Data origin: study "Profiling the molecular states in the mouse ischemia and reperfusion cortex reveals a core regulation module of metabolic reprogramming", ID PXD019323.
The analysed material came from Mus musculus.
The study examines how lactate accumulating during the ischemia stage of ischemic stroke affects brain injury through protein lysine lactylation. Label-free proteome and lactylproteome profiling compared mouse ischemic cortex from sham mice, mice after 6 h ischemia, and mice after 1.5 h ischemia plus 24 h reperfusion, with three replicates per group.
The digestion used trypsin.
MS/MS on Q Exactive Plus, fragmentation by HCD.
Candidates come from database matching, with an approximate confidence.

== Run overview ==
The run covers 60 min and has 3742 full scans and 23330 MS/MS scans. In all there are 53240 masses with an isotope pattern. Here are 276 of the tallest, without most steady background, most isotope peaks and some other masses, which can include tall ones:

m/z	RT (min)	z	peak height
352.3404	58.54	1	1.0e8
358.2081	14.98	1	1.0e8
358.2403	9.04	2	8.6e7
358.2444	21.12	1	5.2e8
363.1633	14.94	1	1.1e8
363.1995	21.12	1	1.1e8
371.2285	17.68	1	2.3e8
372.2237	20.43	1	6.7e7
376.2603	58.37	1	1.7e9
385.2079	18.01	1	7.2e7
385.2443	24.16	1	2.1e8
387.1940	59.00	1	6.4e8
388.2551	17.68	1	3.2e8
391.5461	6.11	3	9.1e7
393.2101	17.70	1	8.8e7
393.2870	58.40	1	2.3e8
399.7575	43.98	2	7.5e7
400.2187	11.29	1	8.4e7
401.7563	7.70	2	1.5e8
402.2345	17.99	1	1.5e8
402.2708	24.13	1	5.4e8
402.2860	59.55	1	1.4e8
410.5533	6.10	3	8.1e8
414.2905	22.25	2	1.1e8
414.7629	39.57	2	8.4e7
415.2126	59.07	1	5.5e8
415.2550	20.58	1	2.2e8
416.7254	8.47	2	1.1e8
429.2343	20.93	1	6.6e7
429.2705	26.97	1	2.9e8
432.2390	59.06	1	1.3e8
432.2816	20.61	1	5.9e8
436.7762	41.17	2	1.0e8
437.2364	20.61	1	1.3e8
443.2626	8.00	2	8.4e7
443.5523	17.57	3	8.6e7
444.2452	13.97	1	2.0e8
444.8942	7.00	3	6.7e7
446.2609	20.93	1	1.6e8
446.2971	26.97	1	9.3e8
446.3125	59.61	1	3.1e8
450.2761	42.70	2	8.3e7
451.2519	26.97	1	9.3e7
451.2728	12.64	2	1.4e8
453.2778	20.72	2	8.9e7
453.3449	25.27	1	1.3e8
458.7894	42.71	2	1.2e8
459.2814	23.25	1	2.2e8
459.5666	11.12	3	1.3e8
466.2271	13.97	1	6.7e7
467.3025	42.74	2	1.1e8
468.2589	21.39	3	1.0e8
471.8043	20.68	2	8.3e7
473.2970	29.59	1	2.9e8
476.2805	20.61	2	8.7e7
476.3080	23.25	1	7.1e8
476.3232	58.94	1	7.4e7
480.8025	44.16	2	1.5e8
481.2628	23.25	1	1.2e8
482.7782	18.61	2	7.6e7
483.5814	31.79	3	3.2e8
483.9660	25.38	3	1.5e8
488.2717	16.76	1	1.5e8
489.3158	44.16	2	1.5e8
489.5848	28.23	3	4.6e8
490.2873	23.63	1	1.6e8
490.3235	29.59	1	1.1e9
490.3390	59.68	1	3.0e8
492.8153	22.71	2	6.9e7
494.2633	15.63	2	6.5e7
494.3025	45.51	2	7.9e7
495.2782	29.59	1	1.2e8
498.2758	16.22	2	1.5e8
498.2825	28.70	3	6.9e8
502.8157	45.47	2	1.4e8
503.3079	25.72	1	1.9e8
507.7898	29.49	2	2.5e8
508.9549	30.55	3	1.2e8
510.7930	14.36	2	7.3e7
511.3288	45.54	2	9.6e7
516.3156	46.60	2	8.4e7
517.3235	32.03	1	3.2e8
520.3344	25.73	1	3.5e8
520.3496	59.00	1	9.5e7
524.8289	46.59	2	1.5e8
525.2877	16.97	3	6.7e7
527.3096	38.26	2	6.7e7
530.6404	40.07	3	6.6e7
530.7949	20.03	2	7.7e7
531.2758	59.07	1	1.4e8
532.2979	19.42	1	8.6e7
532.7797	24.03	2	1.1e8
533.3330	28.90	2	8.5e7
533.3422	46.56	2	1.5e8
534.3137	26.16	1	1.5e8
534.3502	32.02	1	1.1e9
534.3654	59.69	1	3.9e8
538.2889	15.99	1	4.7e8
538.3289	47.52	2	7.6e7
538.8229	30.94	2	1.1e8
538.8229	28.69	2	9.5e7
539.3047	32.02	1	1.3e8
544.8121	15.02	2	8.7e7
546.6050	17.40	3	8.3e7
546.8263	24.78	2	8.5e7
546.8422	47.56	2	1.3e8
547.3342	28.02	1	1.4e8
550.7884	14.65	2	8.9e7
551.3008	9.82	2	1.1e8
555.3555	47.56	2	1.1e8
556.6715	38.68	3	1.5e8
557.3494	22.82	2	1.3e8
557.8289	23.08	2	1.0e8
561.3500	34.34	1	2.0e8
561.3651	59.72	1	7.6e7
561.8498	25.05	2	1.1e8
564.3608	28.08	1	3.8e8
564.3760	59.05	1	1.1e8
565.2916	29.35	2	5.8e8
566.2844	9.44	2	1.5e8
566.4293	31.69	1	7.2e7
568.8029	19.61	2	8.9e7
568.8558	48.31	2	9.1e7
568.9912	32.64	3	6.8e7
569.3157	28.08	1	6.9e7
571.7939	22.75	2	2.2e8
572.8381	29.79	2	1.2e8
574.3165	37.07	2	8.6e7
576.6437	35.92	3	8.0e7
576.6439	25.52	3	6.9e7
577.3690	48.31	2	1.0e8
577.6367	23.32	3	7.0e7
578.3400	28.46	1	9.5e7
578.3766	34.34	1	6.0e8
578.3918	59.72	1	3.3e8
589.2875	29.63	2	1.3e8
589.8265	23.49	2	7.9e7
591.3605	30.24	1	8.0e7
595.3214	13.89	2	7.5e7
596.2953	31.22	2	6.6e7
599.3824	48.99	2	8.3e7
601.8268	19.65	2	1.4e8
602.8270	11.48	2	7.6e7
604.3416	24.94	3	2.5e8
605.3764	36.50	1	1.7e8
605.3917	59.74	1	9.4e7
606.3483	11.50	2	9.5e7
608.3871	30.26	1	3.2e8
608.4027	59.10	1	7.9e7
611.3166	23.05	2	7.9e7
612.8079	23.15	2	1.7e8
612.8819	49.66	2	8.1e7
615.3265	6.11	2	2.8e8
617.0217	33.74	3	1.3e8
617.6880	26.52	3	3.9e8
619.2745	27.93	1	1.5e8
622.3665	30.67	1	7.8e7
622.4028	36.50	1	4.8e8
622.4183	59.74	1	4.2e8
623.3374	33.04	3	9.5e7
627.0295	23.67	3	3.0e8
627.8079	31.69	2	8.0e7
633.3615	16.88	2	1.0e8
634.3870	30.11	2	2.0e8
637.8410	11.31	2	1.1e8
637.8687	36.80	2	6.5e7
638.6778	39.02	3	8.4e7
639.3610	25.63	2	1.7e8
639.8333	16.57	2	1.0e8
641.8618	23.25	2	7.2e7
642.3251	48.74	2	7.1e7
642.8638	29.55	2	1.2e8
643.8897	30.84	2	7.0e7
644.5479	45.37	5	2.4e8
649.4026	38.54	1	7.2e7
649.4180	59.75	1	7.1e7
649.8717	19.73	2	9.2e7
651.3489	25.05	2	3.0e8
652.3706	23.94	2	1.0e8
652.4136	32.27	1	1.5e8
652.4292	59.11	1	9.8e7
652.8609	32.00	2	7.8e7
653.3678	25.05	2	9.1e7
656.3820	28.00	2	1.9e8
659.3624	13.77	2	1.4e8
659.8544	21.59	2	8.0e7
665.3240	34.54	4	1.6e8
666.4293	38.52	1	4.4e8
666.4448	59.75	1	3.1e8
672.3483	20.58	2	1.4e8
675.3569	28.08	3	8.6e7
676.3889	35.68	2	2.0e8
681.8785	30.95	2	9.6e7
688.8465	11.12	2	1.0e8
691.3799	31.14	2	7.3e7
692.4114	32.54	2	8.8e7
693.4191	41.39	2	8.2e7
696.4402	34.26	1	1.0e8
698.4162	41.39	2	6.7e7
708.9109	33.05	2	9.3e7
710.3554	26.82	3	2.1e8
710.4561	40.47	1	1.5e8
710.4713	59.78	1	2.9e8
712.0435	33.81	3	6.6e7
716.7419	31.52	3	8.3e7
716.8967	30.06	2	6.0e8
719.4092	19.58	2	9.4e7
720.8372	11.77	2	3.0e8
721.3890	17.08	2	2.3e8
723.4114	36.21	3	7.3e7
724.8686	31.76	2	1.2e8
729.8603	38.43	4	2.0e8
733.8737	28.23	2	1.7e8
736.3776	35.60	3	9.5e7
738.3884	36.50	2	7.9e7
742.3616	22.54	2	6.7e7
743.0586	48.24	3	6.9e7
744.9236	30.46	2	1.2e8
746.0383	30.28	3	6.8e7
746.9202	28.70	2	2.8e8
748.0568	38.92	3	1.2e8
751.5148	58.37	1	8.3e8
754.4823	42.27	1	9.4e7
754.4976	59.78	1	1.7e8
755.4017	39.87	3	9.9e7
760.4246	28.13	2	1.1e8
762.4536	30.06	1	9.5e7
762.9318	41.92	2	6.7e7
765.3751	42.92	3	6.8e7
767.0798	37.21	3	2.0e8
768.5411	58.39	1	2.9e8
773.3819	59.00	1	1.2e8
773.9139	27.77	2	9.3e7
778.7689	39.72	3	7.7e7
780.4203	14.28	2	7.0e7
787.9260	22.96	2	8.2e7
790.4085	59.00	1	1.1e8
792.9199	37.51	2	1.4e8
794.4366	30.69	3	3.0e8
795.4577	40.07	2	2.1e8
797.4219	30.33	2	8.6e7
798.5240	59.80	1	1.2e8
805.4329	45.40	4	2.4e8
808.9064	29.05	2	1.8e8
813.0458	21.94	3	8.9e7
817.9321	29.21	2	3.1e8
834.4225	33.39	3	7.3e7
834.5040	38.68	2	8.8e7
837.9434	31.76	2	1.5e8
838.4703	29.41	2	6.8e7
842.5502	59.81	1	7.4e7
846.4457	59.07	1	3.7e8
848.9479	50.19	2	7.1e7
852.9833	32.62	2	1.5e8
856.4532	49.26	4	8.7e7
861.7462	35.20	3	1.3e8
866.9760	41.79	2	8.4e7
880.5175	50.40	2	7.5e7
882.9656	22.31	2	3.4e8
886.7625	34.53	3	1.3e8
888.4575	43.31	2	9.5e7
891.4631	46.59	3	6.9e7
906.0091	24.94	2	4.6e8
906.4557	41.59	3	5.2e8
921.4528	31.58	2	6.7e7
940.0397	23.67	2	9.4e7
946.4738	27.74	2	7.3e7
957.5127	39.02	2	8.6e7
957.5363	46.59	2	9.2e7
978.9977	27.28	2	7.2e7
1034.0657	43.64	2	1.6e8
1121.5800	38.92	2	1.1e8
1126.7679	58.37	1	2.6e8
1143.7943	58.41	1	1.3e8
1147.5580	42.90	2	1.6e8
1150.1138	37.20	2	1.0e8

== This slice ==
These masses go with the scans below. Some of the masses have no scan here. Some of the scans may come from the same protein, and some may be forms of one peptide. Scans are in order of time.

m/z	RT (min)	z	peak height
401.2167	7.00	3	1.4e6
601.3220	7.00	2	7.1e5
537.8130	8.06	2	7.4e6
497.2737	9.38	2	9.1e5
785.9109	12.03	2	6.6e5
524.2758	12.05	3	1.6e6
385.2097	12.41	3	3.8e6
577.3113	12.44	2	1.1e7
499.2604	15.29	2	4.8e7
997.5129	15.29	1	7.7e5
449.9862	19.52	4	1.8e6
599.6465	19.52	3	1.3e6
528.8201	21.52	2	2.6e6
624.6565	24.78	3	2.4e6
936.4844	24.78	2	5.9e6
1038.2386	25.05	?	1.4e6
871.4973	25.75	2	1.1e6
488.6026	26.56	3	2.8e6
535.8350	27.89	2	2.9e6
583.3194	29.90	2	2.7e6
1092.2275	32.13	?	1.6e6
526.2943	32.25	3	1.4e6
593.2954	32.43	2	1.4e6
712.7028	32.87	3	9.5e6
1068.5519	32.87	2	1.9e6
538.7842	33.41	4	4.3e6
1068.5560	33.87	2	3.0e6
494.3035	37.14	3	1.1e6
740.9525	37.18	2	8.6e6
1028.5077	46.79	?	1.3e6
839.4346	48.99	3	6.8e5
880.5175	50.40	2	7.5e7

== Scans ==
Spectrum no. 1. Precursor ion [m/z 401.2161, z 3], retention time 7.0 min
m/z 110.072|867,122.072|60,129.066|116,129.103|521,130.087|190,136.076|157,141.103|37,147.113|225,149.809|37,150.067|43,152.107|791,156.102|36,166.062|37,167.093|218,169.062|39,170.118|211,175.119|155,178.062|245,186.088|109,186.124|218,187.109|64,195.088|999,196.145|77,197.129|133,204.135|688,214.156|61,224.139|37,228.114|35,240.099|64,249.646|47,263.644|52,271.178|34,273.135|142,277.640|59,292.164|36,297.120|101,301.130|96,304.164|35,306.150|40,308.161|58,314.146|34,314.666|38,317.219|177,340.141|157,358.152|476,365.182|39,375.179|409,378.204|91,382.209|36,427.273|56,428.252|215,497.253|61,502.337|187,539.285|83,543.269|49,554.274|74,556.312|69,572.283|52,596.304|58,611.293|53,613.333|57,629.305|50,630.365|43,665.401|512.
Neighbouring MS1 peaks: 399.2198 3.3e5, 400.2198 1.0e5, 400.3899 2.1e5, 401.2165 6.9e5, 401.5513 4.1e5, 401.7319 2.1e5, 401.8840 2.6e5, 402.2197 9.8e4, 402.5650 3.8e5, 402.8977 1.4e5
Annotation: 147.113 (y1); 204.135 (y2); 317.219 (y3); 630.365 (y6); 382.209 (y9³⁺); 195.088 (b2); 358.152 (b3); 572.283 (b4); 629.305 (b5); 129.103 (y1-H2O); 130.087 (y1-NH3); 186.124 (y2-H2O); 187.109 (y2-NH3); 428.252 (y4-NH3); 556.312 (y5-NH3); 613.333 (y6-NH3); 340.141 (b3-H2O); 554.274 (b4-H2O); 277.640 (b4-H2O²⁺); 611.293 (b5-H2O); 306.150 (b5-H2O²⁺); 167.093 (a2); 186.088 (GQ internal); 273.135 (HY-CO internal); 301.130 (HY internal); 314.146 (GQQ internal); 378.204 (YK[hydroxyisobutyryl] internal); 110.072 (imm. H); 136.076 (imm. Y)
Interpretation: GHYK[hydroxyisobutyryl]GQQIGK (90%)

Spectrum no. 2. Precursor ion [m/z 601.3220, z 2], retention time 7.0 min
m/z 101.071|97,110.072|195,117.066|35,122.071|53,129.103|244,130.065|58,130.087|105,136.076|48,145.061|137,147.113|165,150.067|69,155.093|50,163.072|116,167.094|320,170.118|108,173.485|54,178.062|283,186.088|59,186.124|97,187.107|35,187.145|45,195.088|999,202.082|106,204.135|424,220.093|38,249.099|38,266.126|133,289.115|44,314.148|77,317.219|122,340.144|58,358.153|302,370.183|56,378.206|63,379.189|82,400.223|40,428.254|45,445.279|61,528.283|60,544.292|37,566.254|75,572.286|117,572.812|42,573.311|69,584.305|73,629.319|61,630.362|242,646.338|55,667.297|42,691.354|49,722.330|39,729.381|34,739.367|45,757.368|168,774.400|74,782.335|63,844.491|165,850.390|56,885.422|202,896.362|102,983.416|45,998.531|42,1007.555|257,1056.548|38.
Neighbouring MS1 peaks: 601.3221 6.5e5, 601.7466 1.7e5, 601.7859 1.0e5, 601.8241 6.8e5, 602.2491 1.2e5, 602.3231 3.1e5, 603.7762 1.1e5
Same neutral mass as scan 1, at another charge and at about the same time. Shared peaks include that scan's b2, b3, b4, y1, y2, y3 and y6.
Annotation: 147.113 (y1); 204.135 (y2); 317.219 (y3); 445.279 (y4); 630.362 (y6); 844.491 (y7); 1007.555 (y8); 572.812 (y9²⁺); 195.088 (b2); 358.153 (b3); 572.286 (b4); 757.368 (b6); 379.189 (b6²⁺); 885.422 (b7); 129.103 (y1-H2O); 130.087 (y1-NH3); 186.124 (y2-H2O); 187.107 (y2-NH3); 428.254 (y4-NH3); 340.144 (b3-H2O); 370.183 (b6-H2O²⁺); 167.094 (a2); 544.292 (a4); 186.088 (GQ internal); 314.148 (GQQ internal); 378.206 (YK[hydroxyisobutyryl] internal); 400.223 (K[hydroxyisobutyryl]GQ internal); 528.283 (K[hydroxyisobutyryl]GQQ internal); 101.071 (imm. Q); 110.072 (imm. H); 136.076 (imm. Y)
Interpretation: GHYK[hydroxyisobutyryl]GQQIGK (90%)

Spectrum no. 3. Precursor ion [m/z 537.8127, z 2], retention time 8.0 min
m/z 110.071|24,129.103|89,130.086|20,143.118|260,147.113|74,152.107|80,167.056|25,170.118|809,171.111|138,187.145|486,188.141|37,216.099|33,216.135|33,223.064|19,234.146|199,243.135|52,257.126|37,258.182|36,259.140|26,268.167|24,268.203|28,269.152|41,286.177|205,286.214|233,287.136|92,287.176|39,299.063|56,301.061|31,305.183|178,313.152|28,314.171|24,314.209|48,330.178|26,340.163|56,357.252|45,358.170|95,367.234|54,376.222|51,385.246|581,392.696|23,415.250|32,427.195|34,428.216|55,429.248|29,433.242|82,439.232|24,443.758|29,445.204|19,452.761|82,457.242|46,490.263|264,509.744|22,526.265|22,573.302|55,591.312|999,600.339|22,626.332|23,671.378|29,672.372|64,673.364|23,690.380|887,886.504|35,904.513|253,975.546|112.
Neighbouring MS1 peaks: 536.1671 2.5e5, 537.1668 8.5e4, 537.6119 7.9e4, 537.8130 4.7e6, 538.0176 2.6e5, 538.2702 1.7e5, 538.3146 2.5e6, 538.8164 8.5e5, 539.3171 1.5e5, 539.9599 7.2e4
Annotation: 147.113 (y1); 234.146 (y2); 305.183 (y3); 376.222 (y4); 433.242 (y5); 490.263 (y6); 591.312 (y7); 690.380 (y8); 904.513 (y9); 452.761 (y9²⁺); 975.546 (y10); 171.111 (b2); 385.246 (b3); 129.103 (y1-H2O); 130.086 (y1-NH3); 216.135 (y2-H2O); 573.302 (y7-H2O); 672.372 (y8-H2O); 886.504 (y9-H2O); 443.758 (y9-H2O²⁺); 367.234 (b3-H2O); 143.118 (a2); 357.252 (a3); 216.099 (TGG internal); 257.126 (GGAA internal); 258.182 (AK[hydroxyisobutyryl]-CO internal); 286.177 (AK[hydroxyisobutyryl] internal); 286.214 (K[hydroxyisobutyryl]V-CO internal); 287.136 (TGGA internal); 314.209 (K[hydroxyisobutyryl]V internal)
Interpretation: VAK[hydroxyisobutyryl]VTGGAASK (90%)

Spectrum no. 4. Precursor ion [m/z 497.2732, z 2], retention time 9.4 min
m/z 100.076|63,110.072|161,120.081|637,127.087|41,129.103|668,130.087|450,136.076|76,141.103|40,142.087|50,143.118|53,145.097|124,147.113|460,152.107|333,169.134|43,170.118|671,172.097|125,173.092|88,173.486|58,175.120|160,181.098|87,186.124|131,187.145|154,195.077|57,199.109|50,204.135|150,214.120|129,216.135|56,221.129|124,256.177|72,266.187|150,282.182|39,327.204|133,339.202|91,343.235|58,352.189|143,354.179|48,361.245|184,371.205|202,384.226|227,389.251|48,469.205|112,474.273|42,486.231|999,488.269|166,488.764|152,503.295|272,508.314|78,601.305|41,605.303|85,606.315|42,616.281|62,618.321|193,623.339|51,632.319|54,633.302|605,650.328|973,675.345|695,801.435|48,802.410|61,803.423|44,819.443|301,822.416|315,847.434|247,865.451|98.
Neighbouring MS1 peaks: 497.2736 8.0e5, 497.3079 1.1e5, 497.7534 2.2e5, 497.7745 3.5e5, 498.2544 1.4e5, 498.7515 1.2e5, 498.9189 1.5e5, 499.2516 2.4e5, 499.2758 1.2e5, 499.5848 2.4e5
Annotation: 147.113 (y1); 361.245 (y2); 508.314 (y3); 623.339 (y4); 256.177 (b2); 371.205 (b3); 486.231 (b4); 633.302 (b5); 847.434 (b6); 129.103 (y1-H2O); 130.087 (y1-NH3); 343.235 (y2-H2O); 606.315 (y4-NH3); 354.179 (b3-NH3); 469.205 (b4-NH3); 605.303 (a5); 819.443 (a6); 488.269 (precursor-H2O²⁺); 488.764 (precursor-NH3²⁺); 120.081 (imm. F)
Interpretation: RVDDFK[hydroxyisobutyryl]K (90%)

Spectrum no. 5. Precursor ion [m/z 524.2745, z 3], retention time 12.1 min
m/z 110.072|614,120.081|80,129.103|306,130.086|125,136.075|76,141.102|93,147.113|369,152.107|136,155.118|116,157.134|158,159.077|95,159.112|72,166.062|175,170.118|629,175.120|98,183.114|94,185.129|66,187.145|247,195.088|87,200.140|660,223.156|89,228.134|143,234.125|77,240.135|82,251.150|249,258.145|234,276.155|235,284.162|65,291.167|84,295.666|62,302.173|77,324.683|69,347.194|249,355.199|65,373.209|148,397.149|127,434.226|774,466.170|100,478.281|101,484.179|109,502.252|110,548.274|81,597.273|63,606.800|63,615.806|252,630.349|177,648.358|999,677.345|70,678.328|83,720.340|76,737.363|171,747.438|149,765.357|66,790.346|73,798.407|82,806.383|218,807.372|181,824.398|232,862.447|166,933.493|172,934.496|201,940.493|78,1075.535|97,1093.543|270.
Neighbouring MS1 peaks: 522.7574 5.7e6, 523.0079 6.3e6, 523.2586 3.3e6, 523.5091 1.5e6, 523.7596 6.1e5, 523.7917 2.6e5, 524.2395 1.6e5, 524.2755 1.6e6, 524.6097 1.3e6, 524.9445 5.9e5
Annotation: 147.113 (y1); 276.155 (y2); 347.194 (y3); 434.226 (y4); 648.358 (y5); 324.683 (y5²⁺); 747.438 (y6); 1093.543 (y10); 615.806 (y11²⁺); 228.134 (b2); 478.281 (b4); 737.363 (b7); 824.398 (b8); 129.103 (y1-H2O); 130.086 (y1-NH3); 258.145 (y2-H2O); 630.349 (y5-H2O); 1075.535 (y10-H2O); 606.800 (y11-H2O²⁺); 720.340 (b7-NH3); 806.383 (b8-H2O); 807.372 (b8-NH3); 200.140 (a2); 159.077 (SA internal); 195.088 (HG internal); 223.156 (IH-CO internal); 251.150 (IH internal); 284.162 (K[hydroxyisobutyryl]S-H2O internal); 302.173 (K[hydroxyisobutyryl]S internal); 355.199 (K[hydroxyisobutyryl]SA-H2O internal); 373.209 (K[hydroxyisobutyryl]SA internal); 397.149 (HGSD internal); 502.252 (K[hydroxyisobutyryl]SAE internal); 110.072 (imm. H)
Interpretation: NIIHGSDSVK[hydroxyisobutyryl]SAEK (90%)

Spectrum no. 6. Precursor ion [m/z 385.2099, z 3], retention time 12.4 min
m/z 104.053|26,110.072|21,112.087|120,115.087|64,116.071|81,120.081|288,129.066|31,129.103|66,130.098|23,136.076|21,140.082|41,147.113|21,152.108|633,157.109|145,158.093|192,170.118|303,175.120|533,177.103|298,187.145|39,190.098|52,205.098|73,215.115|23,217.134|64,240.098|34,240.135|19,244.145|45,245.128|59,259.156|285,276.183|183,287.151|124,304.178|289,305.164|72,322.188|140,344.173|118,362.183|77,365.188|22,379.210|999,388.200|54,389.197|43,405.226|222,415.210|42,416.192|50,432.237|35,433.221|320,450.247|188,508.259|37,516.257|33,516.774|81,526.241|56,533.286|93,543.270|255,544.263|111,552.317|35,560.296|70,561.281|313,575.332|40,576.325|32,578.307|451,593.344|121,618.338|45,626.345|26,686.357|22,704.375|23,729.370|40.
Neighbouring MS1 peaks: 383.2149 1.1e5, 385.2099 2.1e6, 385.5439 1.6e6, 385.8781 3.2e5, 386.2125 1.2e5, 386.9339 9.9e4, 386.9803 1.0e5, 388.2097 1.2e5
Annotation: 175.120 (y1); 322.188 (y2); 379.210 (y3); 593.344 (y4); 304.178 (b2); 433.221 (b3); 561.281 (b4); 157.109 (y1-H2O); 158.093 (y1-NH3); 305.164 (y2-NH3); 362.183 (y3-NH3); 575.332 (y4-H2O); 704.375 (y5-NH3); 287.151 (b2-NH3); 415.210 (b3-H2O); 416.192 (b3-NH3); 543.270 (b4-H2O); 276.183 (a2); 405.226 (a3); 533.286 (a4); 177.103 (GF-CO internal); 205.098 (GF internal); 112.087 (imm. R-NH3); 120.081 (imm. F)
Interpretation: RFEQK[hydroxyisobutyryl]GFR (90%)

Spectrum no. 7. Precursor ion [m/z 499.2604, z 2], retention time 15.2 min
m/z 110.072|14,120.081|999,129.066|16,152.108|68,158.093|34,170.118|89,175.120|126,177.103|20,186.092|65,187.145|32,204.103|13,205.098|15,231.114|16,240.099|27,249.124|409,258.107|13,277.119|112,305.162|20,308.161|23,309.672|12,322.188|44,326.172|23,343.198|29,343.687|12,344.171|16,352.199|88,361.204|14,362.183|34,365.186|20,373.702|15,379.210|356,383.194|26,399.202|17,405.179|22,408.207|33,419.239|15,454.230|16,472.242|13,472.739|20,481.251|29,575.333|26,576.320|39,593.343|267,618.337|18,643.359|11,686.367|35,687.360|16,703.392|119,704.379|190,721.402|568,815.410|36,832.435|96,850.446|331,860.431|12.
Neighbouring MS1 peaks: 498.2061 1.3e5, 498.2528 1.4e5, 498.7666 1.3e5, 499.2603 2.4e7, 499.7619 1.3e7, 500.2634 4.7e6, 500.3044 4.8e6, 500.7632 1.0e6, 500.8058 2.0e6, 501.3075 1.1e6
Compared with scan 6, this peptide measures about 156.10 Da lighter. The peaks in common include that scan's y1, y2, y3 and y4. Shifted by that mass: that scan's b3 to 277.119 (b2 here), b4 to 405.179 (b3 here).
Annotation: 175.120 (y1); 322.188 (y2); 379.210 (y3); 593.343 (y4); 721.402 (y5); 361.204 (y5²⁺); 850.446 (y6); 277.119 (b2); 405.179 (b3); 158.093 (y1-NH3); 305.162 (y2-NH3); 362.183 (y3-NH3); 575.333 (y4-H2O); 576.320 (y4-NH3); 704.379 (y5-NH3); 832.435 (y6-H2O); 249.124 (a2); 177.103 (GF-CO internal); 205.098 (GF internal); 240.099 (EQ-H2O internal); 258.107 (EQ internal); 343.198 (QK[hydroxyisobutyryl] internal); 454.230 (EQK[hydroxyisobutyryl]-H2O internal); 472.242 (EQK[hydroxyisobutyryl] internal); 120.081 (imm. F)
Interpretation: FEQK[hydroxyisobutyryl]GFR (90%)

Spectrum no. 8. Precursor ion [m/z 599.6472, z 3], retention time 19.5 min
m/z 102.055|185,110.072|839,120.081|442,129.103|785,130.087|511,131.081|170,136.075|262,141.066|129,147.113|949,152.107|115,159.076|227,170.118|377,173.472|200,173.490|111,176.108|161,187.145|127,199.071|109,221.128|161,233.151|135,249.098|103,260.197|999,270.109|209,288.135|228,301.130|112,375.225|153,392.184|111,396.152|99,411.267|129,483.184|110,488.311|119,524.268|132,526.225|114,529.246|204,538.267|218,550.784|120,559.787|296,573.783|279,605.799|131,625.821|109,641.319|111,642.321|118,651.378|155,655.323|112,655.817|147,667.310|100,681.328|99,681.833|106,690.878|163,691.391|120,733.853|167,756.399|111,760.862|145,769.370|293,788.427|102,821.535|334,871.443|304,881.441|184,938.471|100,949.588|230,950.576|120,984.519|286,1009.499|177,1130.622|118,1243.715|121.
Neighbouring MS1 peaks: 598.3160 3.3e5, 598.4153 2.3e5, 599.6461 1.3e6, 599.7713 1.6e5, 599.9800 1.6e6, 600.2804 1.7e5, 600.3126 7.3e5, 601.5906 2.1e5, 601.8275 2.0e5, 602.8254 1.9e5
Annotation: 147.113 (y1); 260.197 (y2); 375.225 (y3); 488.311 (y4); 651.378 (y5); 788.427 (y6); 1130.622 (y8); 1243.715 (y9); 690.878 (y10²⁺); 159.076 (b2); 667.310 (b6); 881.441 (b7); 1009.499 (b8); 573.783 (b9²⁺); 655.323 (b10²⁺); 769.370 (b12²⁺); 129.103 (y1-H2O); 130.087 (y1-NH3); 141.066 (b2-H2O); 270.109 (b3-H2O); 760.862 (b12-NH3²⁺); 131.081 (a2); 301.130 (HY internal); 392.184 (YID internal); 396.152 (EEH internal); 483.184 (SEEH internal); 529.246 (HYID internal); 102.055 (imm. E); 110.072 (imm. H); 136.075 (imm. Y)
Interpretation: ASEEHLK[hydroxyisobutyryl]QHYIDLK (90%)

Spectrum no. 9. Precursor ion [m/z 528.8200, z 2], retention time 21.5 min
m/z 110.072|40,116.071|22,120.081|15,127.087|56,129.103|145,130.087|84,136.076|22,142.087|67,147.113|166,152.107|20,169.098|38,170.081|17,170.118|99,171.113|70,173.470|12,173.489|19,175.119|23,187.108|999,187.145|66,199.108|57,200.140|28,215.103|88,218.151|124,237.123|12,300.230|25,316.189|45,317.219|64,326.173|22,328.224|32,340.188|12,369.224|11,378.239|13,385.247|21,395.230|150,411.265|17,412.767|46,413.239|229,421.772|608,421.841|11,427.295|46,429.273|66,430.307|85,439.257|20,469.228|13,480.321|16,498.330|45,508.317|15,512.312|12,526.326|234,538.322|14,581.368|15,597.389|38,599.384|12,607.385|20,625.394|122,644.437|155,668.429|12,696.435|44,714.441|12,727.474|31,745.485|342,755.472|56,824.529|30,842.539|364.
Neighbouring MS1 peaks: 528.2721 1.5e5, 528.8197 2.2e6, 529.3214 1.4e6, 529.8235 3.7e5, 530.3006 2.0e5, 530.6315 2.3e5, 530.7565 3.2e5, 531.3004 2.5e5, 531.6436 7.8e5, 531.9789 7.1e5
Annotation: 147.113 (y1); 218.151 (y2); 317.219 (y3); 430.307 (y4); 644.437 (y5); 745.485 (y6); 842.539 (y7); 421.772 (y7²⁺); 215.103 (b2); 129.103 (y1-H2O); 130.087 (y1-NH3); 200.140 (y2-H2O); 727.474 (y6-H2O); 824.529 (y7-H2O); 412.767 (y7-H2O²⁺); 187.108 (a2); 171.113 (VA internal); 199.108 (PT internal); 300.230 (K[hydroxyisobutyryl]L-CO internal); 316.189 (TK[hydroxyisobutyryl] internal); 328.224 (K[hydroxyisobutyryl]L internal); 395.230 (PTK[hydroxyisobutyryl]-H2O internal); 413.239 (PTK[hydroxyisobutyryl] internal); 427.295 (K[hydroxyisobutyryl]LV internal); 429.273 (TK[hydroxyisobutyryl]L internal); 498.330 (K[hydroxyisobutyryl]LVA internal); 512.312 (VPTK[hydroxyisobutyryl] internal); 526.326 (PTK[hydroxyisobutyryl]L internal); 625.394 (PTK[hydroxyisobutyryl]LV internal); 696.435 (PTK[hydroxyisobutyryl]LVA internal)
Interpretation: DVPTK[hydroxyisobutyryl]LVAK (90%)

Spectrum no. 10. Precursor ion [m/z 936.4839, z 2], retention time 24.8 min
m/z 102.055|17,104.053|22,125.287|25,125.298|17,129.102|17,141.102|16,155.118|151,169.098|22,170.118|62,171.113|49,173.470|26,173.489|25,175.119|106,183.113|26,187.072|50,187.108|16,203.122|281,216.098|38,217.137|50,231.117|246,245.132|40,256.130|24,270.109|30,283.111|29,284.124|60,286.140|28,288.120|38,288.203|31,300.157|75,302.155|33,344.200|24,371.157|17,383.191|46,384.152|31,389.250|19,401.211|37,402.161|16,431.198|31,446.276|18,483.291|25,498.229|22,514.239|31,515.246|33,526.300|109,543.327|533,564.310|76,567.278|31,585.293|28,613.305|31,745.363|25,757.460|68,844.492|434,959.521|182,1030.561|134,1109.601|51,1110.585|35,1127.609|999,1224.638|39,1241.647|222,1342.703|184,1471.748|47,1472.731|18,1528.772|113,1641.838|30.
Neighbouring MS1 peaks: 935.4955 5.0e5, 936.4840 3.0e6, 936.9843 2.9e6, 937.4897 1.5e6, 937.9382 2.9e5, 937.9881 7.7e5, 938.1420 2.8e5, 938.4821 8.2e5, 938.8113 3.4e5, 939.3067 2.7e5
Annotation: 175.119 (y1); 288.203 (y2); 389.250 (y3); 446.276 (y4); 543.327 (y5); 757.460 (y6); 844.492 (y7); 959.521 (y8); 1030.561 (y9); 1127.609 (y10); 564.310 (y10²⁺); 1241.647 (y11); 1342.703 (y12); 1471.748 (y13); 1528.772 (y14); 1641.838 (y15); 231.117 (b2); 344.200 (b3); 745.363 (b7); 526.300 (y5-NH3); 1109.601 (y10-H2O); 1110.585 (y10-NH3); 1224.638 (y11-NH3); 613.305 (b6-H2O); 203.122 (a2); 141.102 (PA-CO internal); 169.098 (PA internal); 171.113 (LG internal); 187.072 (GE internal); 216.098 (TN internal); 217.137 (ML-CO internal); 245.132 (ML internal); 256.130 (PGT internal); 270.109 (GET-H2O internal); 284.124 (PAD internal); 288.120 (GET internal); 300.157 (LGE internal); 302.155 (MLG internal); 371.157 (PADS internal); 402.161 (GETN internal); 431.198 (MLGE internal); 585.293 (PADSK[hydroxyisobutyryl] internal); 102.055 (imm. E); 104.053 (imm. M)
Interpretation: VMLGETNPADSK[hydroxyisobutyryl]PGTIR (90%)

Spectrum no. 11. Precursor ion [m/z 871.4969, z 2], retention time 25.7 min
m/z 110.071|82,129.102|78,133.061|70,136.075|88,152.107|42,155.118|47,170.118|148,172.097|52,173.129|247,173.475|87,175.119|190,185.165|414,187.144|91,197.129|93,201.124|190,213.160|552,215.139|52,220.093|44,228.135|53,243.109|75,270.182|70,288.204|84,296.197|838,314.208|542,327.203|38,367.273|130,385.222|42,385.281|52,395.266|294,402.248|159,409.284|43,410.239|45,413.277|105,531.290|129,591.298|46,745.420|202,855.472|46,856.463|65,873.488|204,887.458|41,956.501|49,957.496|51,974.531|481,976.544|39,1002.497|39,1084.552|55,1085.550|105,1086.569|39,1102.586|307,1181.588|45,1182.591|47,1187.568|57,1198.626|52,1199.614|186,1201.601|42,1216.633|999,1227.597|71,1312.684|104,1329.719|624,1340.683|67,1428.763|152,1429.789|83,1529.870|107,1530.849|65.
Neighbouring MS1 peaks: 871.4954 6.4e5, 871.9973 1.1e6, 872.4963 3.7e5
Annotation: 175.119 (y1); 288.204 (y2); 402.248 (y3); 531.290 (y4); 745.420 (y5); 873.488 (y6); 974.531 (y7); 1102.586 (y8); 1216.633 (y9); 1329.719 (y10); 213.160 (b2); 314.208 (b3); 413.277 (b4); 385.222 (y3-NH3); 855.472 (y6-H2O); 856.463 (y6-NH3); 957.496 (y7-NH3); 1085.550 (y8-NH3); 1198.626 (y9-H2O); 1199.614 (y9-NH3); 1312.684 (y10-NH3); 296.197 (b3-H2O); 395.266 (b4-H2O); 185.165 (a2); 385.281 (a4); 173.129 (TV-CO internal); 187.144 (LT-CO internal); 197.129 (LT-H2O internal); 201.124 (TV internal); 215.139 (LT internal); 228.135 (IN internal); 243.109 (NQ internal); 327.203 (VIN internal)
Interpretation: VLTVINQTQK[hydroxyisobutyryl]ENLR (90%)

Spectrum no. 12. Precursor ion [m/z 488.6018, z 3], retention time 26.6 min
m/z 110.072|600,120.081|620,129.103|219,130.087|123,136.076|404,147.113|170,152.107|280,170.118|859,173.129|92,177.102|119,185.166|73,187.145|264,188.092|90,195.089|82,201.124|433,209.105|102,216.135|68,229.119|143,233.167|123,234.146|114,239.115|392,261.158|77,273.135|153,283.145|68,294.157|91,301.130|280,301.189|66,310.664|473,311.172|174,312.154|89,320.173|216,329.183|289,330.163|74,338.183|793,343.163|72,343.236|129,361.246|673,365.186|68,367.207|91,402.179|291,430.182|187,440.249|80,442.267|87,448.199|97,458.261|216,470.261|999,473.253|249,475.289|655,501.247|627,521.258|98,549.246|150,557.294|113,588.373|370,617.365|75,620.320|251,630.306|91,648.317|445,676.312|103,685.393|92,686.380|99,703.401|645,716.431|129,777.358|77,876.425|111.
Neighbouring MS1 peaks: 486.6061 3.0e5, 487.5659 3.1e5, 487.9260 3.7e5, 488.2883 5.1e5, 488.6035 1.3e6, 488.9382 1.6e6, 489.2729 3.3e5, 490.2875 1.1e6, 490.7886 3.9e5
Annotation: 147.113 (y1); 361.246 (y2); 475.289 (y3); 588.373 (y4); 703.401 (y5); 201.124 (b2); 338.183 (b3); 501.247 (b4); 648.317 (b5); 876.425 (b7); 129.103 (y1-H2O); 130.087 (y1-NH3); 343.236 (y2-H2O); 458.261 (y3-NH3); 685.393 (y5-H2O); 686.380 (y5-NH3); 320.173 (b3-H2O); 630.306 (b5-H2O); 173.129 (a2); 473.253 (a4); 620.320 (a5); 229.119 (ID internal); 239.115 (TH internal); 273.135 (HY-CO internal); 301.130 (HY internal); 301.189 (NK[hydroxyisobutyryl]-CO internal); 329.183 (NK[hydroxyisobutyryl] internal); 343.163 (DLN internal); 402.179 (THY internal); 442.267 (LNK[hydroxyisobutyryl] internal); 448.199 (HYF internal); 549.246 (THYF internal); 557.294 (DLNK[hydroxyisobutyryl] internal); 110.072 (imm. H); 120.081 (imm. F); 136.076 (imm. Y)
Interpretation: VTHYFIDLNK[hydroxyisobutyryl]K (90%)

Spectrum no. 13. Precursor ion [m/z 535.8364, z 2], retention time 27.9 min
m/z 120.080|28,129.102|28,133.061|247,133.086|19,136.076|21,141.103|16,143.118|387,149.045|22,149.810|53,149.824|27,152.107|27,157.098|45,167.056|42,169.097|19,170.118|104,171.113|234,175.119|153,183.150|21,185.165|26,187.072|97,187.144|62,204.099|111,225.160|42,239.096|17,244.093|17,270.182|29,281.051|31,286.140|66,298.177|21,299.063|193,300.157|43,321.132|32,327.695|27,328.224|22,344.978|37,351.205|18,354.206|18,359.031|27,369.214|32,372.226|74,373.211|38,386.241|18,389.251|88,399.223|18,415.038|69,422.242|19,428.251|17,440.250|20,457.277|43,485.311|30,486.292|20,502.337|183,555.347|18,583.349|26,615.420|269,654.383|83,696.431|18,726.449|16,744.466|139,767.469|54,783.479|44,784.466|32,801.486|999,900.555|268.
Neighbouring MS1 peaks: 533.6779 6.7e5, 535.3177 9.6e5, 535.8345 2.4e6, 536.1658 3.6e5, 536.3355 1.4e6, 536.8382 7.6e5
Annotation: 175.119 (y1); 389.251 (y2); 502.337 (y3); 615.420 (y4); 744.466 (y5); 801.486 (y6); 900.555 (y7); 171.113 (b2); 270.182 (b3); 372.226 (y2-NH3); 485.311 (y3-NH3); 726.449 (y5-H2O); 783.479 (y6-H2O); 784.466 (y6-NH3); 143.118 (a2); 129.102 (VG-CO internal); 157.098 (VG internal); 187.072 (GE internal); 286.140 (VGE internal); 300.157 (GEI internal); 328.224 (IK[hydroxyisobutyryl] internal); 399.223 (LVGE internal)
Interpretation: GLVGEIIK[hydroxyisobutyryl]R (90%)

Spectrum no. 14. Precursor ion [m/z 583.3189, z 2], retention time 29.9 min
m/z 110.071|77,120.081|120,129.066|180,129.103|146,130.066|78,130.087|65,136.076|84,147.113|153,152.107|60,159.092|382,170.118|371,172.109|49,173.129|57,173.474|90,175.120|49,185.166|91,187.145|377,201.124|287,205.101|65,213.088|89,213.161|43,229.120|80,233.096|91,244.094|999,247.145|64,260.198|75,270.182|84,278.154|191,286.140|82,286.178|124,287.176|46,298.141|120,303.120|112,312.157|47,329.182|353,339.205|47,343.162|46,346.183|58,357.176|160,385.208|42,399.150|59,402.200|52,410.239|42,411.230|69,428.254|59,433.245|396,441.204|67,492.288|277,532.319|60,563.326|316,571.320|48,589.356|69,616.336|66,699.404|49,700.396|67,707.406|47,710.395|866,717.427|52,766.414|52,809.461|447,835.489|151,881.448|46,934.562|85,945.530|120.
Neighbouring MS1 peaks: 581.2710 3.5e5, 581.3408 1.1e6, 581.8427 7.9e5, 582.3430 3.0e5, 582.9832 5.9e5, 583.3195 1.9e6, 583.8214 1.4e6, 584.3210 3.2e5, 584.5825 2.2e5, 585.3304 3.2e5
Annotation: 147.113 (y1); 278.154 (y2); 492.288 (y3); 563.326 (y4); 710.395 (y5); 809.461 (y6); 129.066 (b2); 244.094 (b3); 357.176 (b4); 129.103 (y1-H2O); 130.087 (y1-NH3); 329.182 (a4); 185.166 (LV-CO internal); 201.124 (DL-CO internal); 213.161 (LV internal); 229.120 (DL internal); 247.145 (VF internal); 286.140 (GDL internal); 286.178 (AK[hydroxyisobutyryl] internal); 346.183 (K[hydroxyisobutyryl]M internal); 385.208 (GDLV internal); 433.245 (FAK[hydroxyisobutyryl] internal); 532.319 (VFAK[hydroxyisobutyryl] internal); 120.081 (imm. F)
Interpretation: AGDLVFAK[hydroxyisobutyryl]MK (90%)

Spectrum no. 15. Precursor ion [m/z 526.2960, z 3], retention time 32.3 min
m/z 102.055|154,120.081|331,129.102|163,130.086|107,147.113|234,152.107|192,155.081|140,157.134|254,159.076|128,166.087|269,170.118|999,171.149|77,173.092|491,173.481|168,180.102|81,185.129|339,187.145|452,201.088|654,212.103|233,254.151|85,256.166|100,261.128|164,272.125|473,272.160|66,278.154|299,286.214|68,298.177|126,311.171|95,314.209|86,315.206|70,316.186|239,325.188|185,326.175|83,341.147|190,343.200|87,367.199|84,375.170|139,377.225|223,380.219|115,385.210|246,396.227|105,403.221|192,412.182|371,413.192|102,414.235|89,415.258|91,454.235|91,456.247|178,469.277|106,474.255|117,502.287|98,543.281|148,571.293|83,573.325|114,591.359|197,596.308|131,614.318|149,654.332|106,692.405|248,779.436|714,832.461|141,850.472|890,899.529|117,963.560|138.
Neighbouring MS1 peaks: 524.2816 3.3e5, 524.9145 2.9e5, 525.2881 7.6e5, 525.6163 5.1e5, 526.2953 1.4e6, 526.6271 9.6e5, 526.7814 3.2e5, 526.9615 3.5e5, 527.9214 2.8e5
Annotation: 147.113 (y1); 278.154 (y2); 377.225 (y3); 591.359 (y4); 692.405 (y5); 779.436 (y6); 850.472 (y7); 963.560 (y8); 201.088 (b2); 272.125 (b3); 385.210 (b4); 456.247 (b5); 543.281 (b6); 614.318 (b7); 129.102 (y1-H2O); 130.086 (y1-NH3); 261.128 (y2-NH3); 832.461 (y7-H2O); 367.199 (b4-H2O); 596.308 (b7-H2O); 173.092 (a2); 157.134 (AL-CO internal); 159.076 (AS internal); 185.129 (AL internal); 254.151 (LAS-H2O internal); 256.166 (ALA internal); 272.160 (LAS internal); 286.214 (K[hydroxyisobutyryl]V-CO internal); 298.177 (TK[hydroxyisobutyryl]-H2O internal); 314.209 (K[hydroxyisobutyryl]V internal); 316.186 (TK[hydroxyisobutyryl] internal); 343.200 (ALAS internal); 403.221 (STK[hydroxyisobutyryl] internal); 415.258 (TK[hydroxyisobutyryl]V internal); 474.255 (ASTK[hydroxyisobutyryl] internal); 502.287 (STK[hydroxyisobutyryl]V internal); 102.055 (imm. E)
Interpretation: AEALASAIASTK[hydroxyisobutyryl]VMK (90%)

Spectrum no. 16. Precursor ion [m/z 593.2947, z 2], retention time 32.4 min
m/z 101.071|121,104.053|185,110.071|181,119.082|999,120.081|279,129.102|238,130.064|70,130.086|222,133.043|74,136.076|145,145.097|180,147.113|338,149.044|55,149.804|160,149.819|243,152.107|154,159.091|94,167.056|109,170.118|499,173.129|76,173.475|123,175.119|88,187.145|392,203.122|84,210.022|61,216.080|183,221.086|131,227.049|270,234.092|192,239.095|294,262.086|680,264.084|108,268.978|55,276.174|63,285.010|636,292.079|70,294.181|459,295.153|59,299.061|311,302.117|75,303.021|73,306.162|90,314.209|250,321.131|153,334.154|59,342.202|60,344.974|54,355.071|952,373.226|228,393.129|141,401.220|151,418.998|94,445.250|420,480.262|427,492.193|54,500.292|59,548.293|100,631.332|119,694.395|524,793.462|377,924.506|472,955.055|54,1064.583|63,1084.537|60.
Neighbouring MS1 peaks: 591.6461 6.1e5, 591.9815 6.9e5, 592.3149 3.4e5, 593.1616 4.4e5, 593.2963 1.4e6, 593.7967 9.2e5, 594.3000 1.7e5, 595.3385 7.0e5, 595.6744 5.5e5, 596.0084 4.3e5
Annotation: 147.113 (y1); 294.181 (y2); 480.262 (y3); 694.395 (y4); 793.462 (y5); 924.506 (y6); 1084.537 (y7); 262.086 (b2); 393.129 (b3); 492.193 (b4); 129.102 (y1-H2O); 130.086 (y1-NH3); 234.092 (a2); 445.250 (MVK[hydroxyisobutyryl] internal); 500.292 (VK[hydroxyisobutyryl]W internal); 631.332 (MVK[hydroxyisobutyryl]W internal); 104.053 (imm. M); 120.081 (imm. F); 133.043 (imm. C(cam)); 159.091 (imm. W)
Interpretation: TC[Carbamidomethyl]MVK[hydroxyisobutyryl]WFK (90%)

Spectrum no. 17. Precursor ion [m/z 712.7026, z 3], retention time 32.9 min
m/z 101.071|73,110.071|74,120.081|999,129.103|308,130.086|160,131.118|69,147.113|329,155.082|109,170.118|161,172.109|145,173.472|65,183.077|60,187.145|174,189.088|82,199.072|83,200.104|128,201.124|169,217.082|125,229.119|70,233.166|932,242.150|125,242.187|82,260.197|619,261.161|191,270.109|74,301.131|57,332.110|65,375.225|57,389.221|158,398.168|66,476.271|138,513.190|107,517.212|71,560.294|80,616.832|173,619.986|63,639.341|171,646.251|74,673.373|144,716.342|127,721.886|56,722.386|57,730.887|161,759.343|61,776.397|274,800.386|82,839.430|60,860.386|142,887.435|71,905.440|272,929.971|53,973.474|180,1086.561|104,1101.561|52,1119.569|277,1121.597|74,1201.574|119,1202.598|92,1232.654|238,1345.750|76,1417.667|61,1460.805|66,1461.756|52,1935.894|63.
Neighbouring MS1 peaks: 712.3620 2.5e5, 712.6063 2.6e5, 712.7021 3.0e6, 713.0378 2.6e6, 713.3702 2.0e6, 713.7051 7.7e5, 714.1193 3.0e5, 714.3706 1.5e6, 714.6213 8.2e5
Annotation: 147.113 (y1); 260.197 (y2); 375.225 (y3); 476.271 (y4); 639.341 (y5); 776.397 (y6); 905.440 (y7); 1119.569 (y8); 560.294 (y8²⁺); 1232.654 (y9); 616.832 (y9²⁺); 1345.750 (y10); 673.373 (y10²⁺); 730.887 (y11²⁺); 261.161 (b2); 389.221 (b3); 129.103 (y1-H2O); 130.086 (y1-NH3); 242.187 (y2-H2O); 887.435 (y7-H2O); 1101.561 (y8-H2O); 721.886 (y11-H2O²⁺); 233.166 (a2); 172.109 (QA-CO internal); 189.088 (SE-CO internal); 199.072 (SE-H2O internal); 200.104 (QA internal); 201.124 (DL-CO internal); 217.082 (SE internal); 229.119 (DL internal); 242.150 (LQ internal); 301.131 (HY internal); 332.110 (SED internal); 101.071 (imm. Q); 110.071 (imm. H); 120.081 (imm. F); 722.386 (y11-H2O²⁺ 13C)
Interpretation: FLQASEDLLK[hydroxyisobutyryl]EHYTDLK (90%)

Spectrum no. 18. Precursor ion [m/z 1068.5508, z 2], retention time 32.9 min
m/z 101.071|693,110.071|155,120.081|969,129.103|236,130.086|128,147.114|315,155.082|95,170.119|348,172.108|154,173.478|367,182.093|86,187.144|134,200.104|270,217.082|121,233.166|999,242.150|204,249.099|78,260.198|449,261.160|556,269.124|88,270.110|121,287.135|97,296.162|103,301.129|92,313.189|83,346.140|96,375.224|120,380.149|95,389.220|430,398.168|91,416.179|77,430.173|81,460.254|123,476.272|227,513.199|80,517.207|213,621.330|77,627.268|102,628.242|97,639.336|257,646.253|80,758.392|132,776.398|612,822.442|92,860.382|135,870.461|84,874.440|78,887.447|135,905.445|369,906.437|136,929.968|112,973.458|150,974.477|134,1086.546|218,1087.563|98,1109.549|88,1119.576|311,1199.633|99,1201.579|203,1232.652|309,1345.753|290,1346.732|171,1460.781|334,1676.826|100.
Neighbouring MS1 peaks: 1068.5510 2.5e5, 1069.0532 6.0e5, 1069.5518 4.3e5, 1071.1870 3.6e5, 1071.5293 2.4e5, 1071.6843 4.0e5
Same neutral mass as scan 17, at another charge and at about the same time. Recurring here: scan 17's y3, y4, y5, y6, y7, y8, y9 and y10.
Annotation: 147.114 (y1); 260.198 (y2); 375.224 (y3); 476.272 (y4); 639.336 (y5); 776.398 (y6); 905.445 (y7); 1119.576 (y8); 1232.652 (y9); 1345.753 (y10); 1460.781 (y11); 1676.826 (y13); 874.440 (y14²⁺); 261.160 (b2); 389.220 (b3); 460.254 (b4); 129.103 (y1-H2O); 130.086 (y1-NH3); 621.330 (y5-H2O); 758.392 (y6-H2O); 929.968 (y15-NH3²⁺); 233.166 (a2); 172.108 (QA-CO internal); 200.104 (QA internal); 217.082 (SE internal); 242.150 (LQ internal); 269.124 (QAS-H2O internal); 287.135 (QAS internal); 301.129 (HY internal); 313.189 (LQA internal); 380.149 (YTD internal); 416.179 (QASE internal); 430.173 (EHY internal); 517.207 (HYTD internal); 101.071 (imm. Q); 110.071 (imm. H); 120.081 (imm. F)
Interpretation: FLQASEDLLK[hydroxyisobutyryl]EHYTDLK (90%)

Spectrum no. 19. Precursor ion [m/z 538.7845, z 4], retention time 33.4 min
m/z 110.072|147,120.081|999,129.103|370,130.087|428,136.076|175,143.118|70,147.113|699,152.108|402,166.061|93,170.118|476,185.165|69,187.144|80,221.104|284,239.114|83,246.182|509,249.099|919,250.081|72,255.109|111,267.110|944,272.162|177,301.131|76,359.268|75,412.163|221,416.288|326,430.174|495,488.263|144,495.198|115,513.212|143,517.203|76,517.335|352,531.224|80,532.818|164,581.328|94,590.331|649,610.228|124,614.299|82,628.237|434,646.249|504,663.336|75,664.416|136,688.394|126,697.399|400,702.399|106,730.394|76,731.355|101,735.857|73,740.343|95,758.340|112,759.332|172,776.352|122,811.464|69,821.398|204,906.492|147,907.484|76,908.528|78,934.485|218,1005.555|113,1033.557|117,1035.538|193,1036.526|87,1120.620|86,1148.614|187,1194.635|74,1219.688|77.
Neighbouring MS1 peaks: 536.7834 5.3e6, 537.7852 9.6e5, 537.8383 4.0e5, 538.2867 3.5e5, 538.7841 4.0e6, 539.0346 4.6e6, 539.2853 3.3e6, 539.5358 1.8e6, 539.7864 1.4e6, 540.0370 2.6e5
Annotation: 147.113 (y1); 246.182 (y2); 359.268 (y3); 416.288 (y4); 517.335 (y5); 908.528 (y8); 532.818 (y9²⁺); 590.331 (y10²⁺); 697.399 (y11²⁺); 267.110 (b2); 430.174 (b3); 531.224 (b4); 646.249 (b5); 759.332 (b6); 129.103 (y1-H2O); 130.087 (y1-NH3); 581.328 (y10-H2O²⁺); 688.394 (y11-H2O²⁺); 249.099 (b2-H2O); 412.163 (b3-H2O); 513.212 (b4-H2O); 628.237 (b5-H2O); 735.857 (b11-H2O²⁺); 239.114 (a2); 272.162 (TGL internal); 301.131 (HY internal); 517.203 (HYTD internal); 110.072 (imm. H); 120.081 (imm. F); 136.076 (imm. Y)
Interpretation: EHYTDLK[hydroxyisobutyryl]DRPFFTGLVK (90%)

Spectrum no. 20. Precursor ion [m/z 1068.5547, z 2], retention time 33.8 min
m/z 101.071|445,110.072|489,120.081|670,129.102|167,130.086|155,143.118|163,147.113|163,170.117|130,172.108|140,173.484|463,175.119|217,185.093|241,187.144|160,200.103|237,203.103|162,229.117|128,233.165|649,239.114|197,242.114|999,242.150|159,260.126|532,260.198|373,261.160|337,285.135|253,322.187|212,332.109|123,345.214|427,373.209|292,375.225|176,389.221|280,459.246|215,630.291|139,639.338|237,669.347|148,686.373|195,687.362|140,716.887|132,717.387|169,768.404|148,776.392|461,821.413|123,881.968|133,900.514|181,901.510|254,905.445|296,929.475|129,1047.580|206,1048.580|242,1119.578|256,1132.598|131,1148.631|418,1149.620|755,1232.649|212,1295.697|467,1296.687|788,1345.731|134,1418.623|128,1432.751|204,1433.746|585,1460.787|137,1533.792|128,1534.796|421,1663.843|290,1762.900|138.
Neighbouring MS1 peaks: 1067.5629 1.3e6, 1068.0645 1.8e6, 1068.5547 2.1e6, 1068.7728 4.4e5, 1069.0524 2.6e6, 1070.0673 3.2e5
The same precursor as scan 18. The peaks in common include that scan's y3, y5, y6, y7, y8, y9, y10 and y11.
Annotation: 147.113 (y1); 260.198 (y2); 375.225 (y3); 639.338 (y5); 776.392 (y6); 905.445 (y7); 1119.578 (y8); 1232.649 (y9); 1345.731 (y10); 1460.787 (y11); 261.160 (b2); 389.221 (b3); 129.102 (y1-H2O); 130.086 (y1-NH3); 459.246 (y4-NH3); 929.475 (y15-H2O²⁺); 233.165 (a2); 332.109 (SED internal); 101.071 (imm. Q); 110.072 (imm. H); 120.081 (imm. F)
Interpretation: FLQASEDLLK[hydroxyisobutyryl]EHYTDLK (90%)

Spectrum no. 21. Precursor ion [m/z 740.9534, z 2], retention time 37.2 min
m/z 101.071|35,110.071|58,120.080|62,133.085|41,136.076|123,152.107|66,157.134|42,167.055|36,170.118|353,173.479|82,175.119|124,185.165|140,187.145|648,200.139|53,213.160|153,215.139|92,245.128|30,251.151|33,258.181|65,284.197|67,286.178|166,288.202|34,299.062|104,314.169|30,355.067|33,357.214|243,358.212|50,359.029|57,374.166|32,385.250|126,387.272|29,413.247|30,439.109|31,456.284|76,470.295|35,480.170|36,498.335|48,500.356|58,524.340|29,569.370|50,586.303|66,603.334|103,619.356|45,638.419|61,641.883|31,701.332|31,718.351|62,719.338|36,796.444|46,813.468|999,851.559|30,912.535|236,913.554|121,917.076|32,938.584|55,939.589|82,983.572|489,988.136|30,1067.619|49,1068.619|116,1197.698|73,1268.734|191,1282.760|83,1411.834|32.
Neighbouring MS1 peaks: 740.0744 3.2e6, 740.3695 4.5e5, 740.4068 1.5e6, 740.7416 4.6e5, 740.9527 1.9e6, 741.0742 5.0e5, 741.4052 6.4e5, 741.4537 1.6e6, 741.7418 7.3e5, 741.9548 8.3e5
Annotation: 175.119 (y1); 603.334 (y5); 813.468 (y7); 912.535 (y8); 983.572 (y9); 1197.698 (y10); 1268.734 (y11); 213.160 (b2); 284.197 (b3); 498.335 (b4); 569.370 (b5); 358.212 (y3-NH3); 586.303 (y5-NH3); 796.444 (y7-NH3); 185.165 (a2); 258.181 (AK[hydroxyisobutyryl]-CO internal); 286.178 (AK[hydroxyisobutyryl] internal); 357.214 (AK[hydroxyisobutyryl]A internal); 456.284 (VAK[hydroxyisobutyryl]A internal)
Interpretation: LVAK[hydroxyisobutyryl]AVPLPMTVR (90%)

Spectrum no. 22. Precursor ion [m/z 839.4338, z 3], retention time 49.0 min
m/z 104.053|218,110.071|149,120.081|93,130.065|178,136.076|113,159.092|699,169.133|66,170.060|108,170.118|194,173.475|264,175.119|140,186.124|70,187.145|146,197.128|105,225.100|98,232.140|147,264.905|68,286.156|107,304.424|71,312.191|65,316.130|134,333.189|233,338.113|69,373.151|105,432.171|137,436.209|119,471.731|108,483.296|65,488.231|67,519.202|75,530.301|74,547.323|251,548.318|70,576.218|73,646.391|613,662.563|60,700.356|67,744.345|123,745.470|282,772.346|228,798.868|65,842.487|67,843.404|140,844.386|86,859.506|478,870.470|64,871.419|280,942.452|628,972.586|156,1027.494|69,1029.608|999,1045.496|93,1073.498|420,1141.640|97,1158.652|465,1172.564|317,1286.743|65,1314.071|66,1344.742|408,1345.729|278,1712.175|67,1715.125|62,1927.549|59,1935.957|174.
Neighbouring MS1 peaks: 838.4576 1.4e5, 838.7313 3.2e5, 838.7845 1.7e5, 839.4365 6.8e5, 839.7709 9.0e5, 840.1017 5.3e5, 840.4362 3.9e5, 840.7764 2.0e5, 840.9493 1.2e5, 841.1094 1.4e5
Annotation: 175.119 (y1); 232.140 (y2); 333.189 (y3); 547.323 (y4); 646.391 (y5); 745.470 (y6); 859.506 (y7); 972.586 (y8); 1029.608 (y9); 1158.652 (y10); 1344.742 (y11); 432.171 (b3); 519.202 (b4); 576.218 (b5); 772.346 (b7); 871.419 (b8); 436.209 (b8²⁺); 942.452 (b9); 471.731 (b9²⁺); 1073.498 (b10); 1172.564 (b11); 744.345 (b13²⁺); 530.301 (y4-NH3); 842.487 (y7-NH3); 1141.640 (y10-NH3); 1045.496 (a10); 169.133 (PV-CO internal); 197.128 (PV internal); 225.100 (HS internal); 286.156 (VW internal); 316.130 (WE internal); 373.151 (WEG internal); 488.231 (AMVW internal); 104.053 (imm. M); 110.071 (imm. H); 136.076 (imm. Y); 159.092 (imm. W)
Interpretation: YMHSGPVVAMVWEGLNVVK[hydroxyisobutyryl]TGR (90%)

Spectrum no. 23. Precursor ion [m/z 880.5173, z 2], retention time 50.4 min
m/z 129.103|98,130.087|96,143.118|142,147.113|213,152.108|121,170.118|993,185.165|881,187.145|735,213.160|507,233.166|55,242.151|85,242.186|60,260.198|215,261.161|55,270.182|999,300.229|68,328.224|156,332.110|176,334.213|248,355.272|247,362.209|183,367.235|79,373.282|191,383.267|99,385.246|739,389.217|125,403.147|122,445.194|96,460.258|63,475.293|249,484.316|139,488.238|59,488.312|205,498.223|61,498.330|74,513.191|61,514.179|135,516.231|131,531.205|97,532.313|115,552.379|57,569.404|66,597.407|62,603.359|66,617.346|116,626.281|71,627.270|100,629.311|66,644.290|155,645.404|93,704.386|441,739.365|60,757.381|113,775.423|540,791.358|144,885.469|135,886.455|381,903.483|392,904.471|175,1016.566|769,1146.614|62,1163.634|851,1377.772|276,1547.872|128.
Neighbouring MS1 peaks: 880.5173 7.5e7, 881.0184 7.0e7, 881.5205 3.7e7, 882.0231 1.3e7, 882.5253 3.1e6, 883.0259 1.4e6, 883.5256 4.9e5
Annotation: 147.113 (y1); 260.198 (y2); 373.282 (y3); 488.312 (y4); 704.386 (y6); 775.423 (y7); 903.483 (y8); 1016.566 (y9); 1163.634 (y10); 1377.772 (y11); 1547.872 (y13); 213.160 (b2); 270.182 (b3); 383.267 (b4); 129.103 (y1-H2O); 130.087 (y1-NH3); 355.272 (y3-H2O); 885.469 (y8-H2O); 886.455 (y8-NH3); 1146.614 (y10-NH3); 185.165 (a2); 242.186 (a3); 233.166 (FL-CO internal); 242.151 (LQ internal); 261.161 (FL internal); 300.229 (LK[hydroxyisobutyryl]-CO internal); 328.224 (LK[hydroxyisobutyryl] internal); 332.110 (SED internal); 334.213 (K[hydroxyisobutyryl]F-CO internal); 362.209 (K[hydroxyisobutyryl]F internal); 385.246 (GLK[hydroxyisobutyryl] internal); 389.217 (FLQ internal); 403.147 (ASED internal); 445.194 (SEDL internal); 460.258 (FLQA internal); 475.293 (LK[hydroxyisobutyryl]F internal); 484.316 (VGLK[hydroxyisobutyryl] internal); 532.313 (GLK[hydroxyisobutyryl]F internal)
Interpretation: LVGLK[hydroxyisobutyryl]FLQASEDLLK (90%)

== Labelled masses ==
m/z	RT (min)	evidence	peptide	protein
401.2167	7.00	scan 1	GHYK[hydroxyisobutyryl]GQQIGK	Rpl26
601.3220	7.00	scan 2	GHYK[hydroxyisobutyryl]GQQIGK	Rpl26
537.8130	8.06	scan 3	VAK[hydroxyisobutyryl]VTGGAASK	Rpl35
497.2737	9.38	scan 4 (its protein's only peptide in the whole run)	RVDDFK[hydroxyisobutyryl]K	Cavin1 (rests on one peptide)
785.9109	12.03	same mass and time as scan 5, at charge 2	NIIHGSDSVK[hydroxyisobutyryl]SAEK	Nme1
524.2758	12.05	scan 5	NIIHGSDSVK[hydroxyisobutyryl]SAEK	Nme1
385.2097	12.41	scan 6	RFEQK[hydroxyisobutyryl]GFR	Nme1 (or a close relative)
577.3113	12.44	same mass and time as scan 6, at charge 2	RFEQK[hydroxyisobutyryl]GFR	Nme1 (or a close relative)
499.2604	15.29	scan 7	FEQK[hydroxyisobutyryl]GFR	Nme1 (or a close relative)
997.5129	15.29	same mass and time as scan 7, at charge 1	FEQK[hydroxyisobutyryl]GFR	Nme1 (or a close relative)
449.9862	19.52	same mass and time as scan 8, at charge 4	ASEEHLK[hydroxyisobutyryl]QHYIDLK	a variant or close relative of Nme1
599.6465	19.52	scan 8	ASEEHLK[hydroxyisobutyryl]QHYIDLK	a variant or close relative of Nme1
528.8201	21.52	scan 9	DVPTK[hydroxyisobutyryl]LVAK	Phyhip (or a close relative)
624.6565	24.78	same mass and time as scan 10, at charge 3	VMLGETNPADSK[hydroxyisobutyryl]PGTIR	Nme1 (or a close relative)
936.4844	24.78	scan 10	VMLGETNPADSK[hydroxyisobutyryl]PGTIR	Nme1 (or a close relative)
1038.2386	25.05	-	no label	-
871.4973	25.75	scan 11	VLTVINQTQK[hydroxyisobutyryl]ENLR	Rpl35
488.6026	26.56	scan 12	VTHYFIDLNK[hydroxyisobutyryl]K	Phyhip
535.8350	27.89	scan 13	GLVGEIIK[hydroxyisobutyryl]R	Nme1 (or a close relative)
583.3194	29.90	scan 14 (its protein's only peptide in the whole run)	AGDLVFAK[hydroxyisobutyryl]MK	Hdgfl3 (rests on one peptide)
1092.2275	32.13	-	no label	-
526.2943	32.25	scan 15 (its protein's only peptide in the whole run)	AEALASAIASTK[hydroxyisobutyryl]VMK	Armc1 (rests on one peptide)
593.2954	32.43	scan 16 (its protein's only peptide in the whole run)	TC[Carbamidomethyl]MVK[hydroxyisobutyryl]WFK	Ube2o (rests on one peptide)
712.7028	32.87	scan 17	FLQASEDLLK[hydroxyisobutyryl]EHYTDLK	Nme1
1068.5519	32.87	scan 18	FLQASEDLLK[hydroxyisobutyryl]EHYTDLK	Nme1
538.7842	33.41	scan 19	EHYTDLK[hydroxyisobutyryl]DRPFFTGLVK	Nme1
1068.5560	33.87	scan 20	FLQASEDLLK[hydroxyisobutyryl]EHYTDLK	Nme1
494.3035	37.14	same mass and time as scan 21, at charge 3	LVAK[hydroxyisobutyryl]AVPLPMTVR	Phyhip (or a close relative)
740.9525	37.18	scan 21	LVAK[hydroxyisobutyryl]AVPLPMTVR	Phyhip (or a close relative)
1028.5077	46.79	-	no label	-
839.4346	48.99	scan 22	YMHSGPVVAMVWEGLNVVK[hydroxyisobutyryl]TGR	Nme1
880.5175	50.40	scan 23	LVGLK[hydroxyisobutyryl]FLQASEDLLK	Nme1

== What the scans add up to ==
- Scans 3 and 11: 2 peptides of Large ribosomal subunit protein uL29 (Rpl35, Q6ZWV7). These scans cover residues 33-43 and 57-70 of its 123 residues.
- Scans 5, 6, 7, 8, 10, 13, 17, 18, 19, 20, 22 and 23: 10 peptides of Nucleoside diphosphate kinase A (Nme1, P15532) or of its close relatives.
- Scans 9, 12 and 21: 3 peptides of Phytanoyl-CoA hydroxylase-interacting protein (Phyhip, Q8K0S0). These scans cover residues 34-44 and 56-73 of its 330 residues. 2 of the peptides could also come from a close relative.